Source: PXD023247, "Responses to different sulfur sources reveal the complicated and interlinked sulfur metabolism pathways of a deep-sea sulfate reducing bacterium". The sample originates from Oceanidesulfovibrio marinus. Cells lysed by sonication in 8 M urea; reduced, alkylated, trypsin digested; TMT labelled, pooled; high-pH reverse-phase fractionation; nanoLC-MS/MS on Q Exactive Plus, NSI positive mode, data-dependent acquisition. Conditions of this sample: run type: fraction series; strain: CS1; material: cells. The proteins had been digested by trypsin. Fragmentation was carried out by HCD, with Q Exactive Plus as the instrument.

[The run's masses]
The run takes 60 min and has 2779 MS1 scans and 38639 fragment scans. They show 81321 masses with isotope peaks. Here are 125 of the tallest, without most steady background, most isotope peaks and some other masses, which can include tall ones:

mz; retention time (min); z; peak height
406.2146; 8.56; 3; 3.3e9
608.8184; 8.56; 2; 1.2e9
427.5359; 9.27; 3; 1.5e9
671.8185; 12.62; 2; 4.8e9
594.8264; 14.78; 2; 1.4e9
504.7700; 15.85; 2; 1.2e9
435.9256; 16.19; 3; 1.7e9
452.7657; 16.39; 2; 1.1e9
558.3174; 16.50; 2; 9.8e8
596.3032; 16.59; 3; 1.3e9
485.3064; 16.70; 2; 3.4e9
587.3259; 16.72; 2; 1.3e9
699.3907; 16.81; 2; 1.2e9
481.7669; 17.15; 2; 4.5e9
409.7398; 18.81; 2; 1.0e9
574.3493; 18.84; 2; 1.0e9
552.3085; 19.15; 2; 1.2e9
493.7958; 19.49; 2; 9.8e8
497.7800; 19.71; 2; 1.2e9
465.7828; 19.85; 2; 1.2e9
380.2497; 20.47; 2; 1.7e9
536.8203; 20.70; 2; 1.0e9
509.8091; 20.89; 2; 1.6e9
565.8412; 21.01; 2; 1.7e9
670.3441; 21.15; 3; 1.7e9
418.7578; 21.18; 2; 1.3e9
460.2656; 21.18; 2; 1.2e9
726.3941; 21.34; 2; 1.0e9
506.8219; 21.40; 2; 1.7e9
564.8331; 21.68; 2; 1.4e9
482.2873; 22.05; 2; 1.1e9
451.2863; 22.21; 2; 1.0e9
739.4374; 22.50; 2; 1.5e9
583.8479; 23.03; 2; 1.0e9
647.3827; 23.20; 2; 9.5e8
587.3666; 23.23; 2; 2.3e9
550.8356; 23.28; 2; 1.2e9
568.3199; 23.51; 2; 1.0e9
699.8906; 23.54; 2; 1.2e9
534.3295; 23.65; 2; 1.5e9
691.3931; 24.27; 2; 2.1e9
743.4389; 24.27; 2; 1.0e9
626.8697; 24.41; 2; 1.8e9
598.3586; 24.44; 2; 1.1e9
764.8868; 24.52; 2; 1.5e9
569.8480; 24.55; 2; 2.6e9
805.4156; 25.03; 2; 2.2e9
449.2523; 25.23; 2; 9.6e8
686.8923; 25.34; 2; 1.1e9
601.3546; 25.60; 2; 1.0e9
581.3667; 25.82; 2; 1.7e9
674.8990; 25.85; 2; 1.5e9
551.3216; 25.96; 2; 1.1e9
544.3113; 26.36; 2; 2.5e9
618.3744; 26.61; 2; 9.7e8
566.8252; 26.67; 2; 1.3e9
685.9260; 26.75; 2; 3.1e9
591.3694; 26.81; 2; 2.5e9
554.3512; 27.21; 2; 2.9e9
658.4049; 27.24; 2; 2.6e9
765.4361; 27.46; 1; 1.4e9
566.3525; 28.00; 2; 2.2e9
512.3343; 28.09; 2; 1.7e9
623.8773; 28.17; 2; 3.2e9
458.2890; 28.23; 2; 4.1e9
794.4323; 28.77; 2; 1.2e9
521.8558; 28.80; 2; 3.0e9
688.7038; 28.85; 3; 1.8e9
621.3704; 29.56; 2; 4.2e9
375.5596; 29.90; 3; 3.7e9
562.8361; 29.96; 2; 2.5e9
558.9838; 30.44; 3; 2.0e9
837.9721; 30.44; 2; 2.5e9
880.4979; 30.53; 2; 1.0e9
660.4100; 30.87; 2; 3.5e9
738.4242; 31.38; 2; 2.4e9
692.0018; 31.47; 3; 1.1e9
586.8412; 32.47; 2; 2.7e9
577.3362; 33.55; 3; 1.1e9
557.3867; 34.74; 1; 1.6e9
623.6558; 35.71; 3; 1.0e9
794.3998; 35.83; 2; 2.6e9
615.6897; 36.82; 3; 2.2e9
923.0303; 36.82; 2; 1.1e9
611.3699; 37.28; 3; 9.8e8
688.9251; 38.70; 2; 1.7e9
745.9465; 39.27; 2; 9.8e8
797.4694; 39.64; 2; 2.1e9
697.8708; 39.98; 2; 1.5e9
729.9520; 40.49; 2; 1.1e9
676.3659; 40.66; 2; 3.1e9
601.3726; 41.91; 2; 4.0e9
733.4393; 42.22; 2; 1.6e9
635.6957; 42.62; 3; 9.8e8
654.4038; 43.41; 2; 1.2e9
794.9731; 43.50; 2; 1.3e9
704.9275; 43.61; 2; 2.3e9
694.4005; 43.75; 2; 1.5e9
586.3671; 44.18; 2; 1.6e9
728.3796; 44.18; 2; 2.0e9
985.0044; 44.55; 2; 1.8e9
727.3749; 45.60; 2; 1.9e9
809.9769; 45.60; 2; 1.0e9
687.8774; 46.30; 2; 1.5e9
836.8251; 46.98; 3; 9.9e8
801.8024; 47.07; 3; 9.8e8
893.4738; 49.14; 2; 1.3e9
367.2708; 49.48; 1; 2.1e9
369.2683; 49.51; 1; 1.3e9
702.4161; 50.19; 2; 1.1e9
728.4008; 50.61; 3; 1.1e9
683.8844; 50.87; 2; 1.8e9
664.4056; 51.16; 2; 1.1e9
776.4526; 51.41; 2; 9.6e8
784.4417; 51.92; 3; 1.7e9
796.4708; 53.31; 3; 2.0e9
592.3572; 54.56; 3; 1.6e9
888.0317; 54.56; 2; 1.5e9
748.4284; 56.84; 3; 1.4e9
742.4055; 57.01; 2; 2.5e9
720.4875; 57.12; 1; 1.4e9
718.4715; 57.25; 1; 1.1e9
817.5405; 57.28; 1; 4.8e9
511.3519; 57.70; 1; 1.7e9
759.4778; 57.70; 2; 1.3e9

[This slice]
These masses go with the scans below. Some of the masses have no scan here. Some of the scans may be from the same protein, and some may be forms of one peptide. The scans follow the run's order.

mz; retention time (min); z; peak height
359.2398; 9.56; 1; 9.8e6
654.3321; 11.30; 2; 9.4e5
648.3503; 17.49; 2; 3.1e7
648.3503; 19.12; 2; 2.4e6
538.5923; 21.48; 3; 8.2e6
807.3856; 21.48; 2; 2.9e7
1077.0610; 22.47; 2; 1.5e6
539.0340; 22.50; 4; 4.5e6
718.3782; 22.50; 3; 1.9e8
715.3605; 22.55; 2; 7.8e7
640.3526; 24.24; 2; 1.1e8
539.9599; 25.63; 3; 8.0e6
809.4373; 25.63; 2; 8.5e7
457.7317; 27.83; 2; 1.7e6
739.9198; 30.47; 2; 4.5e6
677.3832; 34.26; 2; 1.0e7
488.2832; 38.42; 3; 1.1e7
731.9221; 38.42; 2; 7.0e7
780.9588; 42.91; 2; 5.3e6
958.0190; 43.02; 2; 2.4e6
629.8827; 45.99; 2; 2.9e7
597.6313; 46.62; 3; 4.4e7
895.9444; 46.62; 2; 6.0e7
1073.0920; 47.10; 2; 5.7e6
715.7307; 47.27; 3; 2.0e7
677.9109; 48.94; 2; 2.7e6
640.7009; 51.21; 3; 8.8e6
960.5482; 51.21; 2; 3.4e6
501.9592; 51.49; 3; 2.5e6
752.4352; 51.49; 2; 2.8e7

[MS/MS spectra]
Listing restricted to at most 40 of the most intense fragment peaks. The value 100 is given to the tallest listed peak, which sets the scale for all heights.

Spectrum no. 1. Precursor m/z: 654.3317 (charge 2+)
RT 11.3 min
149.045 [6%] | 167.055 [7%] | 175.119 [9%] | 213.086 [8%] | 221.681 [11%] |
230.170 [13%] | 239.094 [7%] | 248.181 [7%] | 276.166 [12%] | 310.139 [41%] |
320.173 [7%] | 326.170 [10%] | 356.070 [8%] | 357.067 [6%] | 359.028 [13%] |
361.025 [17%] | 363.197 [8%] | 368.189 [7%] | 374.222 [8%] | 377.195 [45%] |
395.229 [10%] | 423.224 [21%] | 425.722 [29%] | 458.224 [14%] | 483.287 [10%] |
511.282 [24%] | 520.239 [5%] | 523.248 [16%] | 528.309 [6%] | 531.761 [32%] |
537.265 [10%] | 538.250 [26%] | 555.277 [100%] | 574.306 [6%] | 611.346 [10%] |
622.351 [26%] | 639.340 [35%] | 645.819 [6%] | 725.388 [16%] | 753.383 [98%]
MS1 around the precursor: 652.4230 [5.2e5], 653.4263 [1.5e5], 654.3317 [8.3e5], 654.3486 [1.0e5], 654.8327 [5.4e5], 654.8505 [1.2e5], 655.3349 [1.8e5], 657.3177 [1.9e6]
Matched peaks: 458.224 (y4), 555.277 (y5), 374.222 (b2), 511.282 (b3), 639.340 (b4), 753.383 (b5), 377.195 (b5^2), 425.722 (b6^2), 531.761 (b8^2), 537.265 (y5-H2O), 538.250 (y5-NH3), 368.189 (b5-H2O^2), 523.248 (b8-NH3^2), 483.287 (a3), 611.346 (a4), 725.388 (a5), 645.819 (p-NH3^2), 213.086 (int PD), 310.139 (int PPD), 326.170 (int PDL), 423.224 (int PPDL), 230.170 (intact tag)
Likeliest peptide: [TMT6plex]-GSHQNPPDLN
ID confidence: 0.99

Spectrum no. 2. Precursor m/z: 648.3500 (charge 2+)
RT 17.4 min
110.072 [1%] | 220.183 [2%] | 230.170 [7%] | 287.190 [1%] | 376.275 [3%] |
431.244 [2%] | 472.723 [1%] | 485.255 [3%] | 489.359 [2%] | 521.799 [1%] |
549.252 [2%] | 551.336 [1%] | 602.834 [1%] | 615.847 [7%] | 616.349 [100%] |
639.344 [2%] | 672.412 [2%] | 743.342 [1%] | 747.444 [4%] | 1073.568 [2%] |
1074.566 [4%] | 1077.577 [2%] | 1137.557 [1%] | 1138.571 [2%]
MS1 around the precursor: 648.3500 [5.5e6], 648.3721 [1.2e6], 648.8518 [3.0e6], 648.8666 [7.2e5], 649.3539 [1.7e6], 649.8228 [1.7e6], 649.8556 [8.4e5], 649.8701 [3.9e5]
Matched peaks: 376.275 (y1), 489.359 (y2), 747.444 (y4), 287.190 (b1), 549.252 (b3), 485.255 (b3-CH4SO), 743.342 (b5-CH4SO), 616.349 (p-CH4SO^2), 639.344 (p-H2O^2), 230.170 (intact tag)
Likeliest peptide: [TMT6plex]-GM[Oxidation]DEELK[TMT6plex]
ID confidence: 0.90

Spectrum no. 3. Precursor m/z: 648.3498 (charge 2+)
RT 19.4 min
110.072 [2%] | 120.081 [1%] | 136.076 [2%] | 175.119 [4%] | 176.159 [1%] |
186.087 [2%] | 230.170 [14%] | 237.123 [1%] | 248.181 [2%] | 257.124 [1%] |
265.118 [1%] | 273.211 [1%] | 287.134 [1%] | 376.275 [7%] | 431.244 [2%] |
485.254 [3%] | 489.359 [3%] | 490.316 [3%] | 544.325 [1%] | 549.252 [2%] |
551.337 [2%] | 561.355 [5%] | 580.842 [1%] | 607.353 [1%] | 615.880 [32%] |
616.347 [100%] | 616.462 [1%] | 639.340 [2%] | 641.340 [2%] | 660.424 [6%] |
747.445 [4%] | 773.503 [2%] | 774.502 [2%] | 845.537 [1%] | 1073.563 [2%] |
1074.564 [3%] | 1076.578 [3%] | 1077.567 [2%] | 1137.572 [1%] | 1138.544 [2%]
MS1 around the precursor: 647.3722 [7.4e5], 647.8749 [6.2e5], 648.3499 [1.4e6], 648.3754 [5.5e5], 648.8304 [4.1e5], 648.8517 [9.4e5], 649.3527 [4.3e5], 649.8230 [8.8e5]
The same precursor as scan 2, but 2 min later. Shared peaks include that scan's b3, y1, y2 and y4.
Matched peaks: 376.275 (y1), 489.359 (y2), 747.445 (y4), 549.252 (b3), 485.254 (b3-CH4SO), 616.347 (p-CH4SO^2), 639.340 (p-H2O^2), 230.170 (intact tag)
Likeliest peptide: [TMT6plex]-GM[Oxidation]DEELK[TMT6plex]
ID confidence: 0.90

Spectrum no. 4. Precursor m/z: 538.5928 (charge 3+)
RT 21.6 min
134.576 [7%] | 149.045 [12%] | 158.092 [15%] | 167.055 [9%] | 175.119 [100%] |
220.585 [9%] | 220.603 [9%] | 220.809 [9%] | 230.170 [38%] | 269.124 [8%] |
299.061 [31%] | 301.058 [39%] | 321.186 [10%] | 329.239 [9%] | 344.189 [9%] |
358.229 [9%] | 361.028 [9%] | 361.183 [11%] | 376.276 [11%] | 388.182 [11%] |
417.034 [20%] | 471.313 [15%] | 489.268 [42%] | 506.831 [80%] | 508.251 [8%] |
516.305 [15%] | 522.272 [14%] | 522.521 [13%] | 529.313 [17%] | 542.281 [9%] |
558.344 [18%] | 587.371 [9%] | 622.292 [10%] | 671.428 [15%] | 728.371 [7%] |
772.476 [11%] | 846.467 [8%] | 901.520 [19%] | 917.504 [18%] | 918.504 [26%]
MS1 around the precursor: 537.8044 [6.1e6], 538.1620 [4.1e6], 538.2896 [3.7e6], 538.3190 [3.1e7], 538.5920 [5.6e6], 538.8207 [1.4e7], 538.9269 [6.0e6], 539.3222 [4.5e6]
Matched peaks: 175.119 (y1), 361.183 (y3), 508.251 (y4), 622.292 (y5), 329.239 (b1), 489.268 (b2), 158.092 (y1-NH3), 230.170 (intact tag)
Likeliest peptide: [TMT6plex]-VC[Carbamidomethyl]PTGTM[Oxidation]NFGER
ID confidence: 0.99
Probable co-eluting peptide: [TMT6plex]-GAISITER (2+), giving 358.229 (b2), 471.313 (b3), 558.344 (b4), 671.428 (b5), 772.476 (b6), 901.520 (b7)

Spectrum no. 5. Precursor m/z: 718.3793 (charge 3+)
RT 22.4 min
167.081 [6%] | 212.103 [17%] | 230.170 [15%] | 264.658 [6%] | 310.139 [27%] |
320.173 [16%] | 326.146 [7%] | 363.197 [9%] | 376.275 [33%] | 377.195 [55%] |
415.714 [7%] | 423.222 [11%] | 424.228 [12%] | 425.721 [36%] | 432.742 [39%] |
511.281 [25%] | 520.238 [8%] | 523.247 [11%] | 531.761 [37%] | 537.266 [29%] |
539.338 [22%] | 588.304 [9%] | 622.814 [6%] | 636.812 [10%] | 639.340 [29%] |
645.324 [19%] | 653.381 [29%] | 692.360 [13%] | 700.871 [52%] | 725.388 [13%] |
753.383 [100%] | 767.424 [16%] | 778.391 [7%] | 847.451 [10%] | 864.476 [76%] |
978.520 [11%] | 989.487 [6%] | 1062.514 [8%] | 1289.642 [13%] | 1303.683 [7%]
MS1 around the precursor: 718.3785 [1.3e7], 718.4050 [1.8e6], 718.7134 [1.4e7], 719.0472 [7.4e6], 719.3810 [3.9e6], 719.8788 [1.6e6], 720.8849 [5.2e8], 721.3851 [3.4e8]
Against scan 1, this peptide measures about 845.47 Da heavier. Shared peaks include scan 1's b3, b4, b5, b5^2, b6^2 and b8^2. Shifted by that mass: scan 1's y4 to 1303.683 (y9 here).
Matched peaks: 376.275 (y1), 539.338 (y2), 653.381 (y3), 767.424 (y4), 864.476 (y5), 432.742 (y5^2), 978.520 (y6), 1303.683 (y9), 700.871 (y10^2), 511.281 (b3), 639.340 (b4), 320.173 (b4^2), 753.383 (b5), 377.195 (b5^2), 425.721 (b6^2), 1062.514 (b8), 531.761 (b8^2), 588.304 (b9^2), 1289.642 (b10), 645.324 (b10^2), 847.451 (y5-NH3), 424.228 (y5-NH3^2), 692.360 (y10-NH3^2), 523.247 (b8-NH3^2), 636.812 (b10-NH3^2), 725.388 (a5), 212.103 (int NP), 310.139 (int PPD), 326.146 (int NPN), 423.222 (int PPDL), 537.266 (int PPDLN), 230.170 (intact tag)
Likeliest peptide: [TMT6plex]-GSHQNPPDLNPNNYK[TMT6plex]
ID confidence: 0.99

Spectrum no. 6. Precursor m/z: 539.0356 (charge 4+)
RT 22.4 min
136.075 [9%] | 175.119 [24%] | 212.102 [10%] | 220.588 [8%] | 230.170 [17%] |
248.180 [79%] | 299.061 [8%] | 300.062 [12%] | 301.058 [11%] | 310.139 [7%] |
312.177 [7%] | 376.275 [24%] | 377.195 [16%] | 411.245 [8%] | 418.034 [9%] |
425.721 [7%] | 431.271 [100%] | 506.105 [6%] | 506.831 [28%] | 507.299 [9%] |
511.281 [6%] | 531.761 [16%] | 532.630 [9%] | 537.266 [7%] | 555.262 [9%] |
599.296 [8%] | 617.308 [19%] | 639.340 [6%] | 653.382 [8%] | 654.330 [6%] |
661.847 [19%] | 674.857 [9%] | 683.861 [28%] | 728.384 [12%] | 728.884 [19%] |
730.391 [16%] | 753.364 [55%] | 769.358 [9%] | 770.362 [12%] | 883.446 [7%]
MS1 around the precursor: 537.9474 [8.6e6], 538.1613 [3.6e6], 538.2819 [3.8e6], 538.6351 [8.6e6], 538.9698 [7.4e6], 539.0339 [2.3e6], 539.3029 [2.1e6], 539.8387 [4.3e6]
Same neutral mass as scan 5, at another charge and at about the same time. The peaks in common include that scan's b3, b4, b5^2, b6^2, b8^2, y1 and y3.
Matched peaks: 376.275 (y1), 653.382 (y3), 511.281 (b3), 639.340 (b4), 377.195 (b5^2), 425.721 (b6^2), 531.761 (b8^2), 136.075 (immonium Y), 230.170 (intact tag)
Likeliest peptide: [TMT6plex]-GSHQNPPDLNPNNYK[TMT6plex]
ID confidence: 0.90

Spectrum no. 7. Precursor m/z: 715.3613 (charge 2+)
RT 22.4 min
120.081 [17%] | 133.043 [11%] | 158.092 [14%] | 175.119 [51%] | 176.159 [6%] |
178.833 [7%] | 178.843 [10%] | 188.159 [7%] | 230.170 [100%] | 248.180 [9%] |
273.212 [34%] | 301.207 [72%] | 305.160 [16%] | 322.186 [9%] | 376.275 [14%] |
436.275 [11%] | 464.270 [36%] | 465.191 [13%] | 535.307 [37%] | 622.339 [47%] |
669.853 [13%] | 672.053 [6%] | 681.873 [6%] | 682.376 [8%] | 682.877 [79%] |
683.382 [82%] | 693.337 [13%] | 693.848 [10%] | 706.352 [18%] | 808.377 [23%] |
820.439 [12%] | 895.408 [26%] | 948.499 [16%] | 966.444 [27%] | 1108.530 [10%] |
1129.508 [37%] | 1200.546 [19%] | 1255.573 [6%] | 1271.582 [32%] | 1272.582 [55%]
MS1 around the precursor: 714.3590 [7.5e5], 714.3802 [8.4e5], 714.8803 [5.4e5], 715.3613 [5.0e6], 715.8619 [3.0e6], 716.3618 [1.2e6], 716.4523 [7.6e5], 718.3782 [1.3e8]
Matched peaks: 175.119 (y1), 322.186 (y2), 808.377 (y6), 895.408 (y7), 966.444 (y8), 1129.508 (y9), 301.207 (b1), 464.270 (b2), 535.307 (b3), 622.339 (b4), 820.439 (b6), 948.499 (b7), 1108.530 (b8), 158.092 (y1-NH3), 305.160 (y2-NH3), 465.191 (y3-NH3), 273.212 (a1), 436.275 (a2), 706.352 (p-H2O^2), 120.081 (immonium F), 133.043 (immonium C(cam)), 230.170 (intact tag)
Likeliest peptide: [TMT6plex]-AYASPTQC[Carbamidomethyl]FR
ID confidence: 0.99

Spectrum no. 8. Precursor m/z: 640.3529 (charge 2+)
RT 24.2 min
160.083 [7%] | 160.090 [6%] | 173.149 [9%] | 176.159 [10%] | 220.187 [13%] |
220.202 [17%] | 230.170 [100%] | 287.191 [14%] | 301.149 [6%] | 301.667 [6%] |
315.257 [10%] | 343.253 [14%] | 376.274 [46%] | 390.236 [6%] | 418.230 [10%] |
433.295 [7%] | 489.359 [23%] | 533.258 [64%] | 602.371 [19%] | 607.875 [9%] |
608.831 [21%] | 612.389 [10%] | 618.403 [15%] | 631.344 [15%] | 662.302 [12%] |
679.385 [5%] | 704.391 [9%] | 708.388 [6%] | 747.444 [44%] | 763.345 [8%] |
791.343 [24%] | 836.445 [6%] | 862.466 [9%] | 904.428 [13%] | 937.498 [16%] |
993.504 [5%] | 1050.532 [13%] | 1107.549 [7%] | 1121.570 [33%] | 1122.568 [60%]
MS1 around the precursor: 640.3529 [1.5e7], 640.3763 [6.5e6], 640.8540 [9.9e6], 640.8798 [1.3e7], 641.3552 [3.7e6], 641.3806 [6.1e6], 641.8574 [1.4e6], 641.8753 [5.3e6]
Relative to scan 3, this peptide measures about 15.99 Da lighter. Recurring here: that scan's y1, y2 and y4. Moved by the same mass: scan 3's b3 to 533.258.
Matched peaks: 376.274 (y1), 489.359 (y2), 618.403 (y3), 747.444 (y4), 862.466 (y5), 993.504 (y6), 287.191 (b1), 418.230 (b2), 533.258 (b3), 662.302 (b4), 791.343 (b5), 904.428 (b6), 390.236 (a2), 763.345 (a5), 631.344 (p-H2O^2), 230.170 (intact tag)
Likeliest peptide: [TMT6plex]-GMDEELK[TMT6plex]
ID confidence: 0.99

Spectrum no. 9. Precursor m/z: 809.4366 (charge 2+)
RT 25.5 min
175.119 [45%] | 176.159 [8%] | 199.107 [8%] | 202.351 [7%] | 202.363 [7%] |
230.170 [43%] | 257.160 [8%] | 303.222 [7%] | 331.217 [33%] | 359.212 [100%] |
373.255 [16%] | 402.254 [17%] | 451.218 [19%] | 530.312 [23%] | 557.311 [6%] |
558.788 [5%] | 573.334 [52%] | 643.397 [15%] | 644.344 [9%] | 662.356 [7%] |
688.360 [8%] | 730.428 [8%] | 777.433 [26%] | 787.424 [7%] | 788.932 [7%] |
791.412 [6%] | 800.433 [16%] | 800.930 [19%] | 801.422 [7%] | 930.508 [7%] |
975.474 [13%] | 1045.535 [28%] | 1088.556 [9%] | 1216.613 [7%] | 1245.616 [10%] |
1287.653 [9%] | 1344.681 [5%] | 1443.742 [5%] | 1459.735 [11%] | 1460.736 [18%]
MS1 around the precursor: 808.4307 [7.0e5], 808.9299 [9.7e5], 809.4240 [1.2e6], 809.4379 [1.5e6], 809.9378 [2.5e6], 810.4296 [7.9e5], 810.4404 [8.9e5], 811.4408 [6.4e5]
Matched peaks: 175.119 (y1), 373.255 (y3), 573.334 (y5), 688.360 (y6), 975.474 (y9), 1088.556 (y10), 1216.613 (y11), 1287.653 (y12), 331.217 (b1), 402.254 (b2), 530.312 (b3), 643.397 (b4), 730.428 (b5), 930.508 (b7), 1045.535 (b8), 1245.616 (b10), 1344.681 (b11), 1443.742 (b12), 257.160 (y2-NH3), 303.222 (a1), 800.433 (p-H2O^2), 230.170 (intact tag), 800.930 (p-H2O^2 iso1)
Likeliest peptide: [TMT6plex]-TAQLSAEDAEVVR
ID confidence: 0.99

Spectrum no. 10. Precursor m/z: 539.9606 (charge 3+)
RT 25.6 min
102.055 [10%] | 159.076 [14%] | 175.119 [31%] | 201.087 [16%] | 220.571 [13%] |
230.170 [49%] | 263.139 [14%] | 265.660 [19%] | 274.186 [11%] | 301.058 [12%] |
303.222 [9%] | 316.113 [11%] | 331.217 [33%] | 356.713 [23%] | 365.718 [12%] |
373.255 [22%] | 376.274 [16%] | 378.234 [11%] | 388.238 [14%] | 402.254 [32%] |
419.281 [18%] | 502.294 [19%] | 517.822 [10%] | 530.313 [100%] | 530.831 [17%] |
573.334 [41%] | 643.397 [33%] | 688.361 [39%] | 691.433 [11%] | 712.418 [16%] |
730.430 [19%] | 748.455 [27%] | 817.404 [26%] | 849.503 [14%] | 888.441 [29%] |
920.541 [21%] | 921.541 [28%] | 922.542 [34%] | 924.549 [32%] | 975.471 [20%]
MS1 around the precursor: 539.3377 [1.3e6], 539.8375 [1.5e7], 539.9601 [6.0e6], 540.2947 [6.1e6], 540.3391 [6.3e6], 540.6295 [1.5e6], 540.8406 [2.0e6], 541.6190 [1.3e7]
The same neutral mass as scan 9, at another charge and at about the same time. The peaks in common include scan 9's b3, b4, b5, y1, y3, y5, y6 and y9.
Matched peaks: 175.119 (y1), 274.186 (y2), 373.255 (y3), 502.294 (y4), 573.334 (y5), 688.361 (y6), 817.404 (y7), 888.441 (y8), 975.471 (y9), 331.217 (b1), 402.254 (b2), 530.313 (b3), 643.397 (b4), 730.430 (b5), 712.418 (b5-H2O), 303.222 (a1), 159.076 (int SA), 201.087 (int AE), 316.113 (int AED), 102.055 (immonium E), 230.170 (intact tag)
Likeliest peptide: [TMT6plex]-TAQLSAEDAEVVR
ID confidence: 0.99

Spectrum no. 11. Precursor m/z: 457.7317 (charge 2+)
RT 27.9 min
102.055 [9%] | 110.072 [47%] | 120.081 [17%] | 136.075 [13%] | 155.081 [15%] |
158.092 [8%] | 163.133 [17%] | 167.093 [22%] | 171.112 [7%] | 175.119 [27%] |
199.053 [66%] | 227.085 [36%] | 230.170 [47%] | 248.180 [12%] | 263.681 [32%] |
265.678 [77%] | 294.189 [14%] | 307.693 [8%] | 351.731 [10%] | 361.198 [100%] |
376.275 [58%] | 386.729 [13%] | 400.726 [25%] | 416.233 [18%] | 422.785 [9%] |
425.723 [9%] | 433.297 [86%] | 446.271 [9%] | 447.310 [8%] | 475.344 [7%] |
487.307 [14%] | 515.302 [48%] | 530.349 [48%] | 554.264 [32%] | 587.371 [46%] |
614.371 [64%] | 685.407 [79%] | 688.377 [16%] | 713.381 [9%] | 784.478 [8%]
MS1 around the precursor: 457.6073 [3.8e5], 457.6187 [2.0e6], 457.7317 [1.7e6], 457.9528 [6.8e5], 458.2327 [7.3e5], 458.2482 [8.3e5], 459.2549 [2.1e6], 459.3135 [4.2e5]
Matched peaks: nothing assigned
Likeliest peptide: none found
Part of the spectrum fits: [TMT6plex]-GEVVAVGPGK[TMT6plex] (3+), giving 376.275 (y1), 416.233 (b2), 433.297 (y2), 515.302 (b3), 530.349 (y3), 587.371 (y4), 614.371 (b4), 685.407 (b5), 784.478 (b6)

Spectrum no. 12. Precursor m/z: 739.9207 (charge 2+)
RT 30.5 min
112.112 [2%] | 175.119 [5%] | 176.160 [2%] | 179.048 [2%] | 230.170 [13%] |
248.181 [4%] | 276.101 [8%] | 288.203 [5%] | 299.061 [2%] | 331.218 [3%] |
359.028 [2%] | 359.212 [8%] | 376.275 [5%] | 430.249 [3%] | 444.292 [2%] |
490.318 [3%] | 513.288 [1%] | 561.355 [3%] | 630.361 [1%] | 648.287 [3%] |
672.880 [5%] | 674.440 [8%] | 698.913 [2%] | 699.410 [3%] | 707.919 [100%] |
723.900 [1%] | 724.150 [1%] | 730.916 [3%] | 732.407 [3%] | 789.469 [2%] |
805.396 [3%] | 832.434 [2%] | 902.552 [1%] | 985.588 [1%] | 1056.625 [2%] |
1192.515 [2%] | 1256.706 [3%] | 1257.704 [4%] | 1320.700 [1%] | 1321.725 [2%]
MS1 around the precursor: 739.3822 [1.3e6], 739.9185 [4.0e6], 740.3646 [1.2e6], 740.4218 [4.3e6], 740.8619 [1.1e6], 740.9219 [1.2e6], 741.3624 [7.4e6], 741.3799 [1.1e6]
Matched peaks: 376.275 (y1), 490.318 (y2), 561.355 (y3), 674.440 (y4), 789.469 (y5), 902.552 (y6), 359.212 (b1), 430.249 (b2), 805.396 (b5), 985.588 (y7-CH4SO), 1056.625 (y8-CH4SO), 513.288 (b3-CH4SO), 331.218 (a1), 707.919 (p-CH4SO^2), 730.916 (p-H2O^2), 230.170 (intact tag)
Likeliest peptide: [TMT6plex]-EAM[Oxidation]LDLANK[TMT6plex]
ID confidence: 0.99

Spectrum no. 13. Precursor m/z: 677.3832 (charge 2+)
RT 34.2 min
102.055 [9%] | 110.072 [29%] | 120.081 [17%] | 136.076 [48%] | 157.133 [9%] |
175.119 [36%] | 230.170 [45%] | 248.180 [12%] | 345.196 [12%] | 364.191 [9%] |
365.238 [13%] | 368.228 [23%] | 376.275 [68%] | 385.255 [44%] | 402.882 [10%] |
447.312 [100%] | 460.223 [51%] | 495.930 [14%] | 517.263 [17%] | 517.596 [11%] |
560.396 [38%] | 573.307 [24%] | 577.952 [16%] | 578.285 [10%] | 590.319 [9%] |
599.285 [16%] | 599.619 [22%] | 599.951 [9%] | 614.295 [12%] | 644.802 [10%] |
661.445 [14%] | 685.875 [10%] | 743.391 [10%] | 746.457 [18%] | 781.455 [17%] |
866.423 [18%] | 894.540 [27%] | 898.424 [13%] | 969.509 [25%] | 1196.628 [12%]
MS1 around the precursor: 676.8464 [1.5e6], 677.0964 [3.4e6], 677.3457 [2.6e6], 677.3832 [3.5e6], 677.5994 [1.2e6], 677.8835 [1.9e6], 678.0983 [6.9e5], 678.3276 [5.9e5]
Matched peaks: 175.119 (y1), 385.255 (y3), 781.455 (y7), 894.540 (y8), 345.196 (b1), 460.223 (b2), 573.307 (b3), 969.509 (b7), 368.228 (y3-NH3), 102.055 (immonium E), 230.170 (intact tag)
Likeliest peptide: [TMT6plex]-DDLPVAEPLR
ID confidence: 0.99

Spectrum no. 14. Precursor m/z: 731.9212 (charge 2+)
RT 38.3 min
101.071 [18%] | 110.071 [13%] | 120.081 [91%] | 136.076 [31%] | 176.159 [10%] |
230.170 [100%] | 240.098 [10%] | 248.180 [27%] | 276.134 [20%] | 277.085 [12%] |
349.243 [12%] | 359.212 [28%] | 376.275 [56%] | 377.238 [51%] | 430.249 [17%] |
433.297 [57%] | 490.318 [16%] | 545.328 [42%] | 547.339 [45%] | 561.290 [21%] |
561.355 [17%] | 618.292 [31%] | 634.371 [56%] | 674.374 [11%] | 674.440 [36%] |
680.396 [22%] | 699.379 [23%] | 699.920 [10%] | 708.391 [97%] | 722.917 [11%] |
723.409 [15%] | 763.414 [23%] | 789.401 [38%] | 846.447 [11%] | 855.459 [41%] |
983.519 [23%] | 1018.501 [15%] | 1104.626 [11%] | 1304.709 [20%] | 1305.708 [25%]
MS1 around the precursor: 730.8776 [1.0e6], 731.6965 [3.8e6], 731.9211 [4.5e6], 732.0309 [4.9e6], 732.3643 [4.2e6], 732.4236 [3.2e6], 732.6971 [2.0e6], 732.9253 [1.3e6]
Relative to scan 12, the neutral mass is about 16.00 Da lighter. Shared peaks include that scan's b1, b2, y1, y2, y3 and y4. Moved by the same mass: scan 12's b5 to 789.401.
Matched peaks: 376.275 (y1), 490.318 (y2), 561.355 (y3), 674.440 (y4), 1104.626 (y8), 359.212 (b1), 430.249 (b2), 561.290 (b3), 674.374 (b4), 789.401 (b5), 722.917 (p-H2O^2), 723.409 (p-NH3^2), 230.170 (intact tag)
Likeliest peptide: [TMT6plex]-EAMLDLANK[TMT6plex]
ID confidence: 0.99
Probable co-eluting peptide: [TMT6plex]-FPAYFQQGDM[Oxidation]ESNGK[TMT6plex] (3+), giving 433.297 (y2), 545.328 (b3), 547.339 (y3), 634.371 (y4), 708.391 (b4), 763.414 (y5), 855.459 (b5), 983.519 (b6)

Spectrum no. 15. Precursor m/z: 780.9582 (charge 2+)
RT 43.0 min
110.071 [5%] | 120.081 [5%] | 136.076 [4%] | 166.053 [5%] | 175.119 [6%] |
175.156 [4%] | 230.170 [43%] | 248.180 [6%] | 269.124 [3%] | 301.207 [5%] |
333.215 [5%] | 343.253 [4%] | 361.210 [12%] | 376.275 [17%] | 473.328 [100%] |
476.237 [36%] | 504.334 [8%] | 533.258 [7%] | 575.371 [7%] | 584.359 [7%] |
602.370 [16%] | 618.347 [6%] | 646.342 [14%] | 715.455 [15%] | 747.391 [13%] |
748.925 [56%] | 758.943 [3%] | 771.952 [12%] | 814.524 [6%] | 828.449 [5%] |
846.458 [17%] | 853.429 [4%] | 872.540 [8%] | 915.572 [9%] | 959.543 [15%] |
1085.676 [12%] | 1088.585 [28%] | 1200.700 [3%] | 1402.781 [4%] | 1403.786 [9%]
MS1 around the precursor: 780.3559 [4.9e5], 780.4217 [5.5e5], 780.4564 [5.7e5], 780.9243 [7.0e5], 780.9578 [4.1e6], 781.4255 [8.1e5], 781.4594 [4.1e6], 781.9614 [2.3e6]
Matched peaks: 376.275 (y1), 473.328 (y2), 602.370 (y3), 715.455 (y4), 814.524 (y5), 915.572 (y6), 1085.676 (y8), 1200.700 (y9), 361.210 (b1), 476.237 (b2), 533.258 (b3), 646.342 (b4), 747.391 (b5), 846.458 (b6), 959.543 (b7), 1088.585 (b8), 584.359 (y3-H2O), 828.449 (b6-H2O), 333.215 (a1), 618.347 (a4), 771.952 (p-H2O^2), 230.170 (intact tag)
Likeliest peptide: [TMT6plex]-MDGLTVIEPK[TMT6plex]
ID confidence: 0.99

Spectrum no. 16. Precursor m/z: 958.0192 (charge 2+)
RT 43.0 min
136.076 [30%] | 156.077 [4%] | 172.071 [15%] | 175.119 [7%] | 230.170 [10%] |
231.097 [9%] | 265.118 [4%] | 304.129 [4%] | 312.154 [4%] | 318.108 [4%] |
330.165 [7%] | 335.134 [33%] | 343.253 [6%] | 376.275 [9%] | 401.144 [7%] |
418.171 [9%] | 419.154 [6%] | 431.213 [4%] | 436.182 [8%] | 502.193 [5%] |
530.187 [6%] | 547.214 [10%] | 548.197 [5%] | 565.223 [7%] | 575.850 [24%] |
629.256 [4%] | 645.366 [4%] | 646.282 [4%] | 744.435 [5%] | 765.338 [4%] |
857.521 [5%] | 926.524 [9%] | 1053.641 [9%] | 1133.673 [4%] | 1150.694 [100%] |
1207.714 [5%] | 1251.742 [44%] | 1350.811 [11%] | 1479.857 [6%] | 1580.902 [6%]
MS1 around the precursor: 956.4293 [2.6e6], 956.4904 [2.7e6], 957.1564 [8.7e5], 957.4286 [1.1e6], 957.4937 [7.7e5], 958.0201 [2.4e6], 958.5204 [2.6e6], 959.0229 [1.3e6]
Matched peaks: 175.119 (y1), 645.366 (y6), 744.435 (y7), 857.521 (y8), 1053.641 (y10), 1150.694 (y11), 575.850 (y11^2), 1251.742 (y12), 1350.811 (y13), 1479.857 (y14), 1580.902 (y15), 172.071 (b2), 335.134 (b3), 436.182 (b4), 565.223 (b5), 765.338 (b7), 1133.673 (y11-NH3), 318.108 (b3-NH3), 418.171 (b4-H2O), 419.154 (b4-NH3), 547.214 (b5-H2O), 548.197 (b5-NH3), 646.282 (b6-H2O), 231.097 (int TE), 265.118 (int YT), 312.154 (int TEV-H2O), 330.165 (int TEV), 431.213 (int TEVT), 136.076 (immonium Y)
Likeliest peptide: NGYTEVTPPVIVNATALR
ID confidence: 0.99

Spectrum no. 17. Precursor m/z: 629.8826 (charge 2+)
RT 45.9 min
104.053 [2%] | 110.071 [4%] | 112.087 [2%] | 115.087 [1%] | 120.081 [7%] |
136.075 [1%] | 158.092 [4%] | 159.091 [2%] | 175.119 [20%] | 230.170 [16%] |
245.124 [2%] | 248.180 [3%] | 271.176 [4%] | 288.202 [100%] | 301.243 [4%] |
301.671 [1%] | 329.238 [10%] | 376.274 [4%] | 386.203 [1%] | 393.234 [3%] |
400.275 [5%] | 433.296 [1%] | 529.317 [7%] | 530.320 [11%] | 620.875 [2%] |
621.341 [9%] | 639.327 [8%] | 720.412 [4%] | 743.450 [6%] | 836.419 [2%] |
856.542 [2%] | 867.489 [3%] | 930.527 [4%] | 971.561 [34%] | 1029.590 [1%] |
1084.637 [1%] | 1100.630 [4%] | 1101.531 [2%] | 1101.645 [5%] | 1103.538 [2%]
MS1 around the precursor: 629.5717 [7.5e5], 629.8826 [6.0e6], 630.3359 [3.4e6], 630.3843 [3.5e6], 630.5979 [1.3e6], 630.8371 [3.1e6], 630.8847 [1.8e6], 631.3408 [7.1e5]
Matched peaks: 175.119 (y1), 288.202 (y2), 930.527 (y8), 329.238 (b1), 400.275 (b2), 529.317 (b3), 743.450 (b5), 971.561 (b7), 1084.637 (b8), 158.092 (y1-NH3), 271.176 (y2-NH3), 386.203 (y3-NH3), 301.243 (a1), 620.875 (p-H2O^2), 112.087 (immonium R-NH3), 230.170 (intact tag)
Likeliest peptide: [TMT6plex]-VAETLLDLR
ID confidence: 0.95

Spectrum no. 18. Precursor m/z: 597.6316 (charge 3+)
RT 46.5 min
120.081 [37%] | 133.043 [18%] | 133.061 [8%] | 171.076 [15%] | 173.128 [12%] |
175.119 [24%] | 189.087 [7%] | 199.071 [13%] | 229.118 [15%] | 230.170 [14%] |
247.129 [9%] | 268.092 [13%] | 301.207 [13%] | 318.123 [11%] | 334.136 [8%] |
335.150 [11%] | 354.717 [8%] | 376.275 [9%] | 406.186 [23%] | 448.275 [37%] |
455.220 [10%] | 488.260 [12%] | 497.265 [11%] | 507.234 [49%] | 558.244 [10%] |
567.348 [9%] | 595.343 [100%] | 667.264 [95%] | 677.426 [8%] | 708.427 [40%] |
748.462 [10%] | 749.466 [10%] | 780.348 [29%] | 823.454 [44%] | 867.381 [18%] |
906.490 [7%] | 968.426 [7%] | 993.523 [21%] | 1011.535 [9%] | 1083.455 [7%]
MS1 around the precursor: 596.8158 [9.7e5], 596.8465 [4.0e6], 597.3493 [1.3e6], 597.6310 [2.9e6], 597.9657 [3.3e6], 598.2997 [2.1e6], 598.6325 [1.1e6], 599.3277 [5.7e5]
Matched peaks: 175.119 (y1), 335.150 (y2), 406.186 (y3), 507.234 (y4), 667.264 (y5), 334.136 (y5^2), 780.348 (y6), 867.381 (y7), 968.426 (y8), 1083.455 (y9), 301.207 (b1), 448.275 (b2), 595.343 (b3), 708.427 (b4), 823.454 (b5), 1011.535 (b7), 318.123 (y2-NH3), 906.490 (b6-H2O), 993.523 (b7-H2O), 567.348 (a3), 171.076 (int TS-H2O), 189.087 (int TS), 229.118 (int ID), 120.081 (immonium F), 133.043 (immonium C(cam)), 230.170 (intact tag)
Likeliest peptide: [TMT6plex]-AFFIDTSLC[Carbamidomethyl]TAC[Carbamidomethyl]R
ID confidence: 0.99

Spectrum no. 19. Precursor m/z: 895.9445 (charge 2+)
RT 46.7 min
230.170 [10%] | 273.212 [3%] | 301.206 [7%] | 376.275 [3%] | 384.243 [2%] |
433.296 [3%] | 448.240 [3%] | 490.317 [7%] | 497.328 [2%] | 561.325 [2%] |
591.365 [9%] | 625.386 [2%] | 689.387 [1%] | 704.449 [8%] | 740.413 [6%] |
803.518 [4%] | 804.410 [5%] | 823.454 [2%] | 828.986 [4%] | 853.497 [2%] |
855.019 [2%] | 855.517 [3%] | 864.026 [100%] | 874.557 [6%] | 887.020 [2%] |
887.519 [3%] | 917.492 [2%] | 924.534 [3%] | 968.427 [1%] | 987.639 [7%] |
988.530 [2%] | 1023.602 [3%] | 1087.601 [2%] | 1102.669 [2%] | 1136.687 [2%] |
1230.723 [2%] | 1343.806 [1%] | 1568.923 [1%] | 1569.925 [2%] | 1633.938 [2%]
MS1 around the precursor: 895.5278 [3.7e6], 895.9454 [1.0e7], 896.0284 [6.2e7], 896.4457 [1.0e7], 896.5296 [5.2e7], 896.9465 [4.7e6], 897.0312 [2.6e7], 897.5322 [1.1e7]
The same neutral mass as scan 18, in a different charge state and at about the same time. The peaks in common include that scan's b1, b5 and y8.
Matched peaks: 968.427 (y8), 301.206 (b1), 823.454 (b5), 273.212 (a1), 230.170 (intact tag)
Likeliest peptide: [TMT6plex]-AFFIDTSLC[Carbamidomethyl]TAC[Carbamidomethyl]R
ID confidence: 0.60
Probable co-eluting peptide: [TMT6plex]-AM[Oxidation]LQDIAVLTGGK[TMT6plex] (2+), giving 376.275 (y1), 433.296 (y2), 448.240 (b2), 490.317 (y3), 561.325 (b3), 591.365 (y4), 689.387 (b4), 704.449 (y5), 803.518 (y6), 804.410 (b5), 874.557 (y7), 917.492 (b6), 987.639 (y8), 988.530 (b7), 1087.601 (b8), 1102.669 (y9), 1230.723 (y10), 1343.806 (y11)

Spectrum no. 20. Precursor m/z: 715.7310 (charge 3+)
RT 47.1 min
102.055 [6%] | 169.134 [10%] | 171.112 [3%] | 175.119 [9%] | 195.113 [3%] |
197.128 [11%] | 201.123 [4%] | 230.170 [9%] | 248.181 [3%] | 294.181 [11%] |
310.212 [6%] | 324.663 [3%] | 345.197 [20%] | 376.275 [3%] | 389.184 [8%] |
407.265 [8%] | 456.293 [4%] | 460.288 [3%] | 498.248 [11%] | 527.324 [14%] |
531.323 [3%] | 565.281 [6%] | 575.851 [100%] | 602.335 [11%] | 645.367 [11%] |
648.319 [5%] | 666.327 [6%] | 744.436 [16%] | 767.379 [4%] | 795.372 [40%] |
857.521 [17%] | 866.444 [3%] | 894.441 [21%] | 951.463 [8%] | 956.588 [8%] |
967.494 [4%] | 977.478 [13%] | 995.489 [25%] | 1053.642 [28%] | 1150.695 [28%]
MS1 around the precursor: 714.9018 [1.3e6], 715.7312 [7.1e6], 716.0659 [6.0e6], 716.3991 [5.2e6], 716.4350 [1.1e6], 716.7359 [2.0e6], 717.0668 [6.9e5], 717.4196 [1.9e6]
Compared with scan 16, this peptide measures about 230.15 Da heavier. The peaks in common include scan 16's y1, y6, y7, y8, y10, y11 and y11^2. Shifted by that mass: that scan's b3 to 565.281, b4 to 666.327, b5 to 795.372, b7 to 995.489.
Matched peaks: 175.119 (y1), 460.288 (y4), 531.323 (y5), 645.367 (y6), 744.436 (y7), 857.521 (y8), 956.588 (y9), 1053.642 (y10), 527.324 (y10^2), 1150.695 (y11), 575.851 (y11^2), 345.197 (b1), 565.281 (b3), 666.327 (b4), 795.372 (b5), 894.441 (b6), 995.489 (b7), 648.319 (b4-H2O), 977.478 (b7-H2O), 767.379 (a5), 866.444 (a6), 967.494 (a7), 169.134 (int PV-CO), 195.113 (int PP), 197.128 (int PV), 201.123 (int VT), 294.181 (int PPV), 310.212 (int PVI), 407.265 (int PPVI), 102.055 (immonium E), 230.170 (intact tag)
Likeliest peptide: [TMT6plex]-N[Deamidated]GYTEVTPPVIVNATALR
ID confidence: 0.99

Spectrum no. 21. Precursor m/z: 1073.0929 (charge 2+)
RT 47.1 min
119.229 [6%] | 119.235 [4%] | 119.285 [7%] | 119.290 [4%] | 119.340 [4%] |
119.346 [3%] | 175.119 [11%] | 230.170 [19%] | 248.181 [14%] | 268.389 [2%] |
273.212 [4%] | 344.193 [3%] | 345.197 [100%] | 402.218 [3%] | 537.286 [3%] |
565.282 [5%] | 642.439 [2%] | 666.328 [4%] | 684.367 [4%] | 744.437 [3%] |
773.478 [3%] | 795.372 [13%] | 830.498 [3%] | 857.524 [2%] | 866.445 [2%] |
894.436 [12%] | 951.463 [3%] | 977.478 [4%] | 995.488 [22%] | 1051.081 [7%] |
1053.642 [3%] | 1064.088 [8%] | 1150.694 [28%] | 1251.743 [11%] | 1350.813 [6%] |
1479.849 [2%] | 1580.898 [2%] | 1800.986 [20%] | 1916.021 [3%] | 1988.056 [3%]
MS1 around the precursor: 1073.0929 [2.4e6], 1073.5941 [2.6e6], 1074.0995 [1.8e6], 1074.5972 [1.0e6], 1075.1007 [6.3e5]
Same neutral mass as scan 20, at another charge and at about the same time. The peaks in common include that scan's b5, b6, b7, y1, y7, y8, y10 and y11.
Matched peaks: 175.119 (y1), 744.437 (y7), 857.524 (y8), 1053.642 (y10), 1150.694 (y11), 1251.743 (y12), 1350.813 (y13), 1479.849 (y14), 1580.898 (y15), 1800.986 (y17), 345.197 (b1), 402.218 (b2), 565.282 (b3), 666.328 (b4), 795.372 (b5), 894.436 (b6), 995.488 (b7), 977.478 (b7-H2O), 537.286 (a3), 866.445 (a6), 1064.088 (p-H2O^2), 230.170 (intact tag)
Likeliest peptide: [TMT6plex]-N[Deamidated]GYTEVTPPVIVNATALR
ID confidence: 0.99

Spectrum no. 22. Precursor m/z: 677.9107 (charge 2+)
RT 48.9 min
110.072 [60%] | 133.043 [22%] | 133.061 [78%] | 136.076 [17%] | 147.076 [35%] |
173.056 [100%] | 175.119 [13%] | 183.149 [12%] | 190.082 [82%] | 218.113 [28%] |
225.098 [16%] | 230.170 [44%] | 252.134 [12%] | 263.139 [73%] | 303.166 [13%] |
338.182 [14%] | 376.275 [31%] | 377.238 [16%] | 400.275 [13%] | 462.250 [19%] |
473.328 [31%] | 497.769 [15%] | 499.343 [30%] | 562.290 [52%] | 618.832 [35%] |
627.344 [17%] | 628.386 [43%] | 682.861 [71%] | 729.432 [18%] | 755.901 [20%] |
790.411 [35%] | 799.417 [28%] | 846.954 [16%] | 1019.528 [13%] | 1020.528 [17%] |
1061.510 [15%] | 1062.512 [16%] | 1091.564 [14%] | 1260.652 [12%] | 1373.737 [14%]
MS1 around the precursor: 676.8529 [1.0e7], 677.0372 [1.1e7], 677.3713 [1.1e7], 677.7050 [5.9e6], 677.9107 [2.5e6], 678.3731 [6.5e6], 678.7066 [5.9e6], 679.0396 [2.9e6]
Matched peaks: 376.275 (y1), 377.238 (b1), 230.170 (intact tag)
Likeliest peptide: [TMT6plex]-FLFNVEK[TMT6plex]
ID confidence: 0.50
Other possibilities: [TMT6plex]-LGVNPVQRSR 0.05
The evidence is split between these peptides.

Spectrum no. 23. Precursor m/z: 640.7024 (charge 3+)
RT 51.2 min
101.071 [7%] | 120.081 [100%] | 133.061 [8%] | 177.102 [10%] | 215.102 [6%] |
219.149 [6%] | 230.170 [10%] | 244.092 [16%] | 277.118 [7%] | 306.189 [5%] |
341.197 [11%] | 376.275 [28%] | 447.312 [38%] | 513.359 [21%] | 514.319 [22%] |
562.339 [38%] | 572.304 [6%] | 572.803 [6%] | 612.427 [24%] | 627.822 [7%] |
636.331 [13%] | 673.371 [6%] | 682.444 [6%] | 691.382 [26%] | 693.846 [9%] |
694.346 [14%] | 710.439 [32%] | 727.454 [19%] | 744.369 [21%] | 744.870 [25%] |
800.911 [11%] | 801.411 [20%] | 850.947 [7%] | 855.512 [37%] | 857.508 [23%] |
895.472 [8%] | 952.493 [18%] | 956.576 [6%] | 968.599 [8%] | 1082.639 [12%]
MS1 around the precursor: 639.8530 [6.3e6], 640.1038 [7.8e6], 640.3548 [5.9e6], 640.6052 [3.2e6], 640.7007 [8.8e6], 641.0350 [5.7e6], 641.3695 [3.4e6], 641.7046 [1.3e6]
Matched peaks: 376.275 (y1), 447.312 (y2), 562.339 (y3), 691.382 (y4), 895.472 (y6), 952.493 (y7), 513.359 (b3), 612.427 (b4), 727.454 (b5), 855.512 (b6), 968.599 (b7), 1082.639 (b9), 673.371 (y4-H2O), 215.102 (int VD), 244.092 (int DQ), 277.118 (int FE), 101.071 (immonium Q), 120.081 (immonium F), 230.170 (intact tag)
Likeliest peptide: [TMT6plex]-LGLVDQLGGFEDAK[TMT6plex]
ID confidence: 0.99

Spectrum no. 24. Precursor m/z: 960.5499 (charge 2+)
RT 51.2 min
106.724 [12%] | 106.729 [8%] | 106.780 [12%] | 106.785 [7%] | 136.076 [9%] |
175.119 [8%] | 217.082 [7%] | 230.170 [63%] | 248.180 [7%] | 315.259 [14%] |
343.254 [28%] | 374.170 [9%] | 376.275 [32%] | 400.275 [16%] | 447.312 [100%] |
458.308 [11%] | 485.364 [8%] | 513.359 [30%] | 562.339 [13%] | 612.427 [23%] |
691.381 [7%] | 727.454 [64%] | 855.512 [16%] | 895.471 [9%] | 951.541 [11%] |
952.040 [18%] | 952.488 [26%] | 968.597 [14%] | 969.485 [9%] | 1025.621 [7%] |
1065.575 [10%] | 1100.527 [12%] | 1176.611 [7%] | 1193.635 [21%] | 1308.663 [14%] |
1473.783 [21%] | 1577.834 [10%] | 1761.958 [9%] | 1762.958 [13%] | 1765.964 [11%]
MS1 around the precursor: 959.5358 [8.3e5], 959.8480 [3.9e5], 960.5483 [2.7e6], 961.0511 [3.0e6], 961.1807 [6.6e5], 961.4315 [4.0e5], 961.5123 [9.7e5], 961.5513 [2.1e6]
The same neutral mass as scan 23, in a different charge state and at about the same time. The peaks in common include that scan's b6, b7, y1, y2, y3, y4, y6 and y7.
Matched peaks: 376.275 (y1), 447.312 (y2), 562.339 (y3), 691.381 (y4), 895.471 (y6), 952.488 (y7), 1065.575 (y8), 1193.635 (y9), 1308.663 (y10), 1577.834 (y13), 343.254 (b1), 400.275 (b2), 513.359 (b3), 612.427 (b4), 727.454 (b5), 855.512 (b6), 968.597 (b7), 1025.621 (b8), 1473.783 (b12), 1176.611 (y9-NH3), 315.259 (a1), 485.364 (a3), 951.541 (p-H2O^2), 952.040 (p-NH3^2), 230.170 (intact tag)
Likeliest peptide: [TMT6plex]-LGLVDQLGGFEDAK[TMT6plex]
ID confidence: 0.99

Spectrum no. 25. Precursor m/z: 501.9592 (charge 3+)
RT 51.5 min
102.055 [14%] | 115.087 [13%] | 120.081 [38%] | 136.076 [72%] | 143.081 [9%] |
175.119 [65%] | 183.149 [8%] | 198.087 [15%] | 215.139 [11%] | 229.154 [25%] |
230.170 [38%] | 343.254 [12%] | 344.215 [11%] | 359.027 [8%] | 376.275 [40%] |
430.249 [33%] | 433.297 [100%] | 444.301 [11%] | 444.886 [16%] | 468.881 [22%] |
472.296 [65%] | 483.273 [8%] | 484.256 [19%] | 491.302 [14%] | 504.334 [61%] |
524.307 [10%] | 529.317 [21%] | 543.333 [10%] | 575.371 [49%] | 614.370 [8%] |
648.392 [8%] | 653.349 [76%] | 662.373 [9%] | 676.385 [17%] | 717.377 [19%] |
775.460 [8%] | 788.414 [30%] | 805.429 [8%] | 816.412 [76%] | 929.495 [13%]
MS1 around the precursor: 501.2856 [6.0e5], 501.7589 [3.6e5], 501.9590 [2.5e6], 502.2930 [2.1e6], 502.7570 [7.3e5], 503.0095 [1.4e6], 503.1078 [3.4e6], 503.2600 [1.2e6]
Matched peaks: 376.275 (y1), 433.297 (y2), 504.334 (y3), 575.371 (y4), 524.307 (b2), 653.349 (b3), 816.412 (b4), 929.495 (b5), 788.414 (a4), 115.087 (int AA-CO), 143.081 (int AA), 102.055 (immonium E), 120.081 (immonium F), 136.076 (immonium Y), 230.170 (intact tag)
Likeliest peptide: [TMT6plex]-FFEYLAAGK[TMT6plex]
ID confidence: 0.99

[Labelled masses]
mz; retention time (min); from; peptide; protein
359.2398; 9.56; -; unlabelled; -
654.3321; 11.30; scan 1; [TMT6plex]-GSHQNPPDLN; Formate dehydrogenase (A0A6P1ZEJ8)
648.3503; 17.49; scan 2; [TMT6plex]-GM[Oxidation]DEELK[TMT6plex]; serS
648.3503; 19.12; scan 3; [TMT6plex]-GM[Oxidation]DEELK[TMT6plex]; serS
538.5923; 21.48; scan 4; [TMT6plex]-VC[Carbamidomethyl]PTGTM[Oxidation]NFGER; Formate dehydrogenase (A0A6P1ZEJ8)
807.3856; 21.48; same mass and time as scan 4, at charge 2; [TMT6plex]-VC[Carbamidomethyl]PTGTM[Oxidation]NFGER; Formate dehydrogenase (A0A6P1ZEJ8)
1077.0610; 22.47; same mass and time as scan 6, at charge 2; [TMT6plex]-GSHQNPPDLNPNNYK[TMT6plex]; Formate dehydrogenase (A0A6P1ZEJ8)
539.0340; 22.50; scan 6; [TMT6plex]-GSHQNPPDLNPNNYK[TMT6plex]; Formate dehydrogenase (A0A6P1ZEJ8)
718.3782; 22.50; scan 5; [TMT6plex]-GSHQNPPDLNPNNYK[TMT6plex]; Formate dehydrogenase (A0A6P1ZEJ8)
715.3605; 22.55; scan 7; [TMT6plex]-AYASPTQC[Carbamidomethyl]FR; serS
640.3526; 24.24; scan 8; [TMT6plex]-GMDEELK[TMT6plex]; serS
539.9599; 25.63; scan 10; [TMT6plex]-TAQLSAEDAEVVR; Formate dehydrogenase (A0A6P1ZEJ8)
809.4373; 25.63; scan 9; [TMT6plex]-TAQLSAEDAEVVR; Formate dehydrogenase (A0A6P1ZEJ8)
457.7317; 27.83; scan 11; unlabelled; -
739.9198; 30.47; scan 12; [TMT6plex]-EAM[Oxidation]LDLANK[TMT6plex]; Formate dehydrogenase (A0A6P1ZEJ8)
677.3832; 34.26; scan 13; [TMT6plex]-DDLPVAEPLR; Glycosyltransferase family 1 protein (A0ABX6NJI3)
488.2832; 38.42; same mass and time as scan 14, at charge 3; [TMT6plex]-EAMLDLANK[TMT6plex]; Formate dehydrogenase (A0A6P1ZEJ8)
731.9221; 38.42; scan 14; [TMT6plex]-EAMLDLANK[TMT6plex]; Formate dehydrogenase (A0A6P1ZEJ8)
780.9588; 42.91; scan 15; [TMT6plex]-MDGLTVIEPK[TMT6plex]; serS
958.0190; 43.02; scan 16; NGYTEVTPPVIVNATALR; serS
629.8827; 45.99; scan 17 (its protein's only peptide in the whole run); [TMT6plex]-VAETLLDLR; Alcohol dehydrogenase (A0A6P1ZBU1) (rests on one peptide)
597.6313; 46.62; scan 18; [TMT6plex]-AFFIDTSLC[Carbamidomethyl]TAC[Carbamidomethyl]R; Formate dehydrogenase (A0A6P1ZEJ8)
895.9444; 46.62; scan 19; [TMT6plex]-AFFIDTSLC[Carbamidomethyl]TAC[Carbamidomethyl]R (uncertain); Formate dehydrogenase (A0A6P1ZEJ8), if the peptide is right
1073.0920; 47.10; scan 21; [TMT6plex]-N[Deamidated]GYTEVTPPVIVNATALR; serS
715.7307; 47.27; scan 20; [TMT6plex]-N[Deamidated]GYTEVTPPVIVNATALR; serS
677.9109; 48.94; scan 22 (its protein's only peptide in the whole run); [TMT6plex]-FLFNVEK[TMT6plex] (uncertain); Restriction endonuclease (A0ABX6NJN2), if the peptide is right (rests on one peptide)
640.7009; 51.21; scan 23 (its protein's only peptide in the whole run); [TMT6plex]-LGLVDQLGGFEDAK[TMT6plex]; sppA (rests on one peptide)
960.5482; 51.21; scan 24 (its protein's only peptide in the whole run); [TMT6plex]-LGLVDQLGGFEDAK[TMT6plex]; sppA (rests on one peptide)
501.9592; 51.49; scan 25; [TMT6plex]-FFEYLAAGK[TMT6plex]; Glycosyltransferase family 1 protein (A0ABX6NJI3)
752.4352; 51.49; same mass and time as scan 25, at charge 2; [TMT6plex]-FFEYLAAGK[TMT6plex]; Glycosyltransferase family 1 protein (A0ABX6NJI3)

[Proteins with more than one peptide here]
- Scans 1, 4, 5, 6, 9, 10, 12, 14 and 18: 6 peptides of Formate dehydrogenase (DQK91_15335, A0A6P1ZEJ8). These scans cover residues 4-16, 37-51, 109-121 and 159-179 of its 244 residues. Scan 19 may belong here too.
- Scans 2, 3, 7, 8, 15, 16, 20 and 21: 4 peptides of Serine--tRNA ligase (serS, A0A6P1ZL60). These scans cover residues 85-91, 189-206, 253-262 and 417-426 of its 427 residues.
- Scans 13 and 25: 2 peptides of Glycosyltransferase family 1 protein (E8L03_13040, A0ABX6NJI3). These scans cover residues 215-224 and 322-330 of its 400 residues.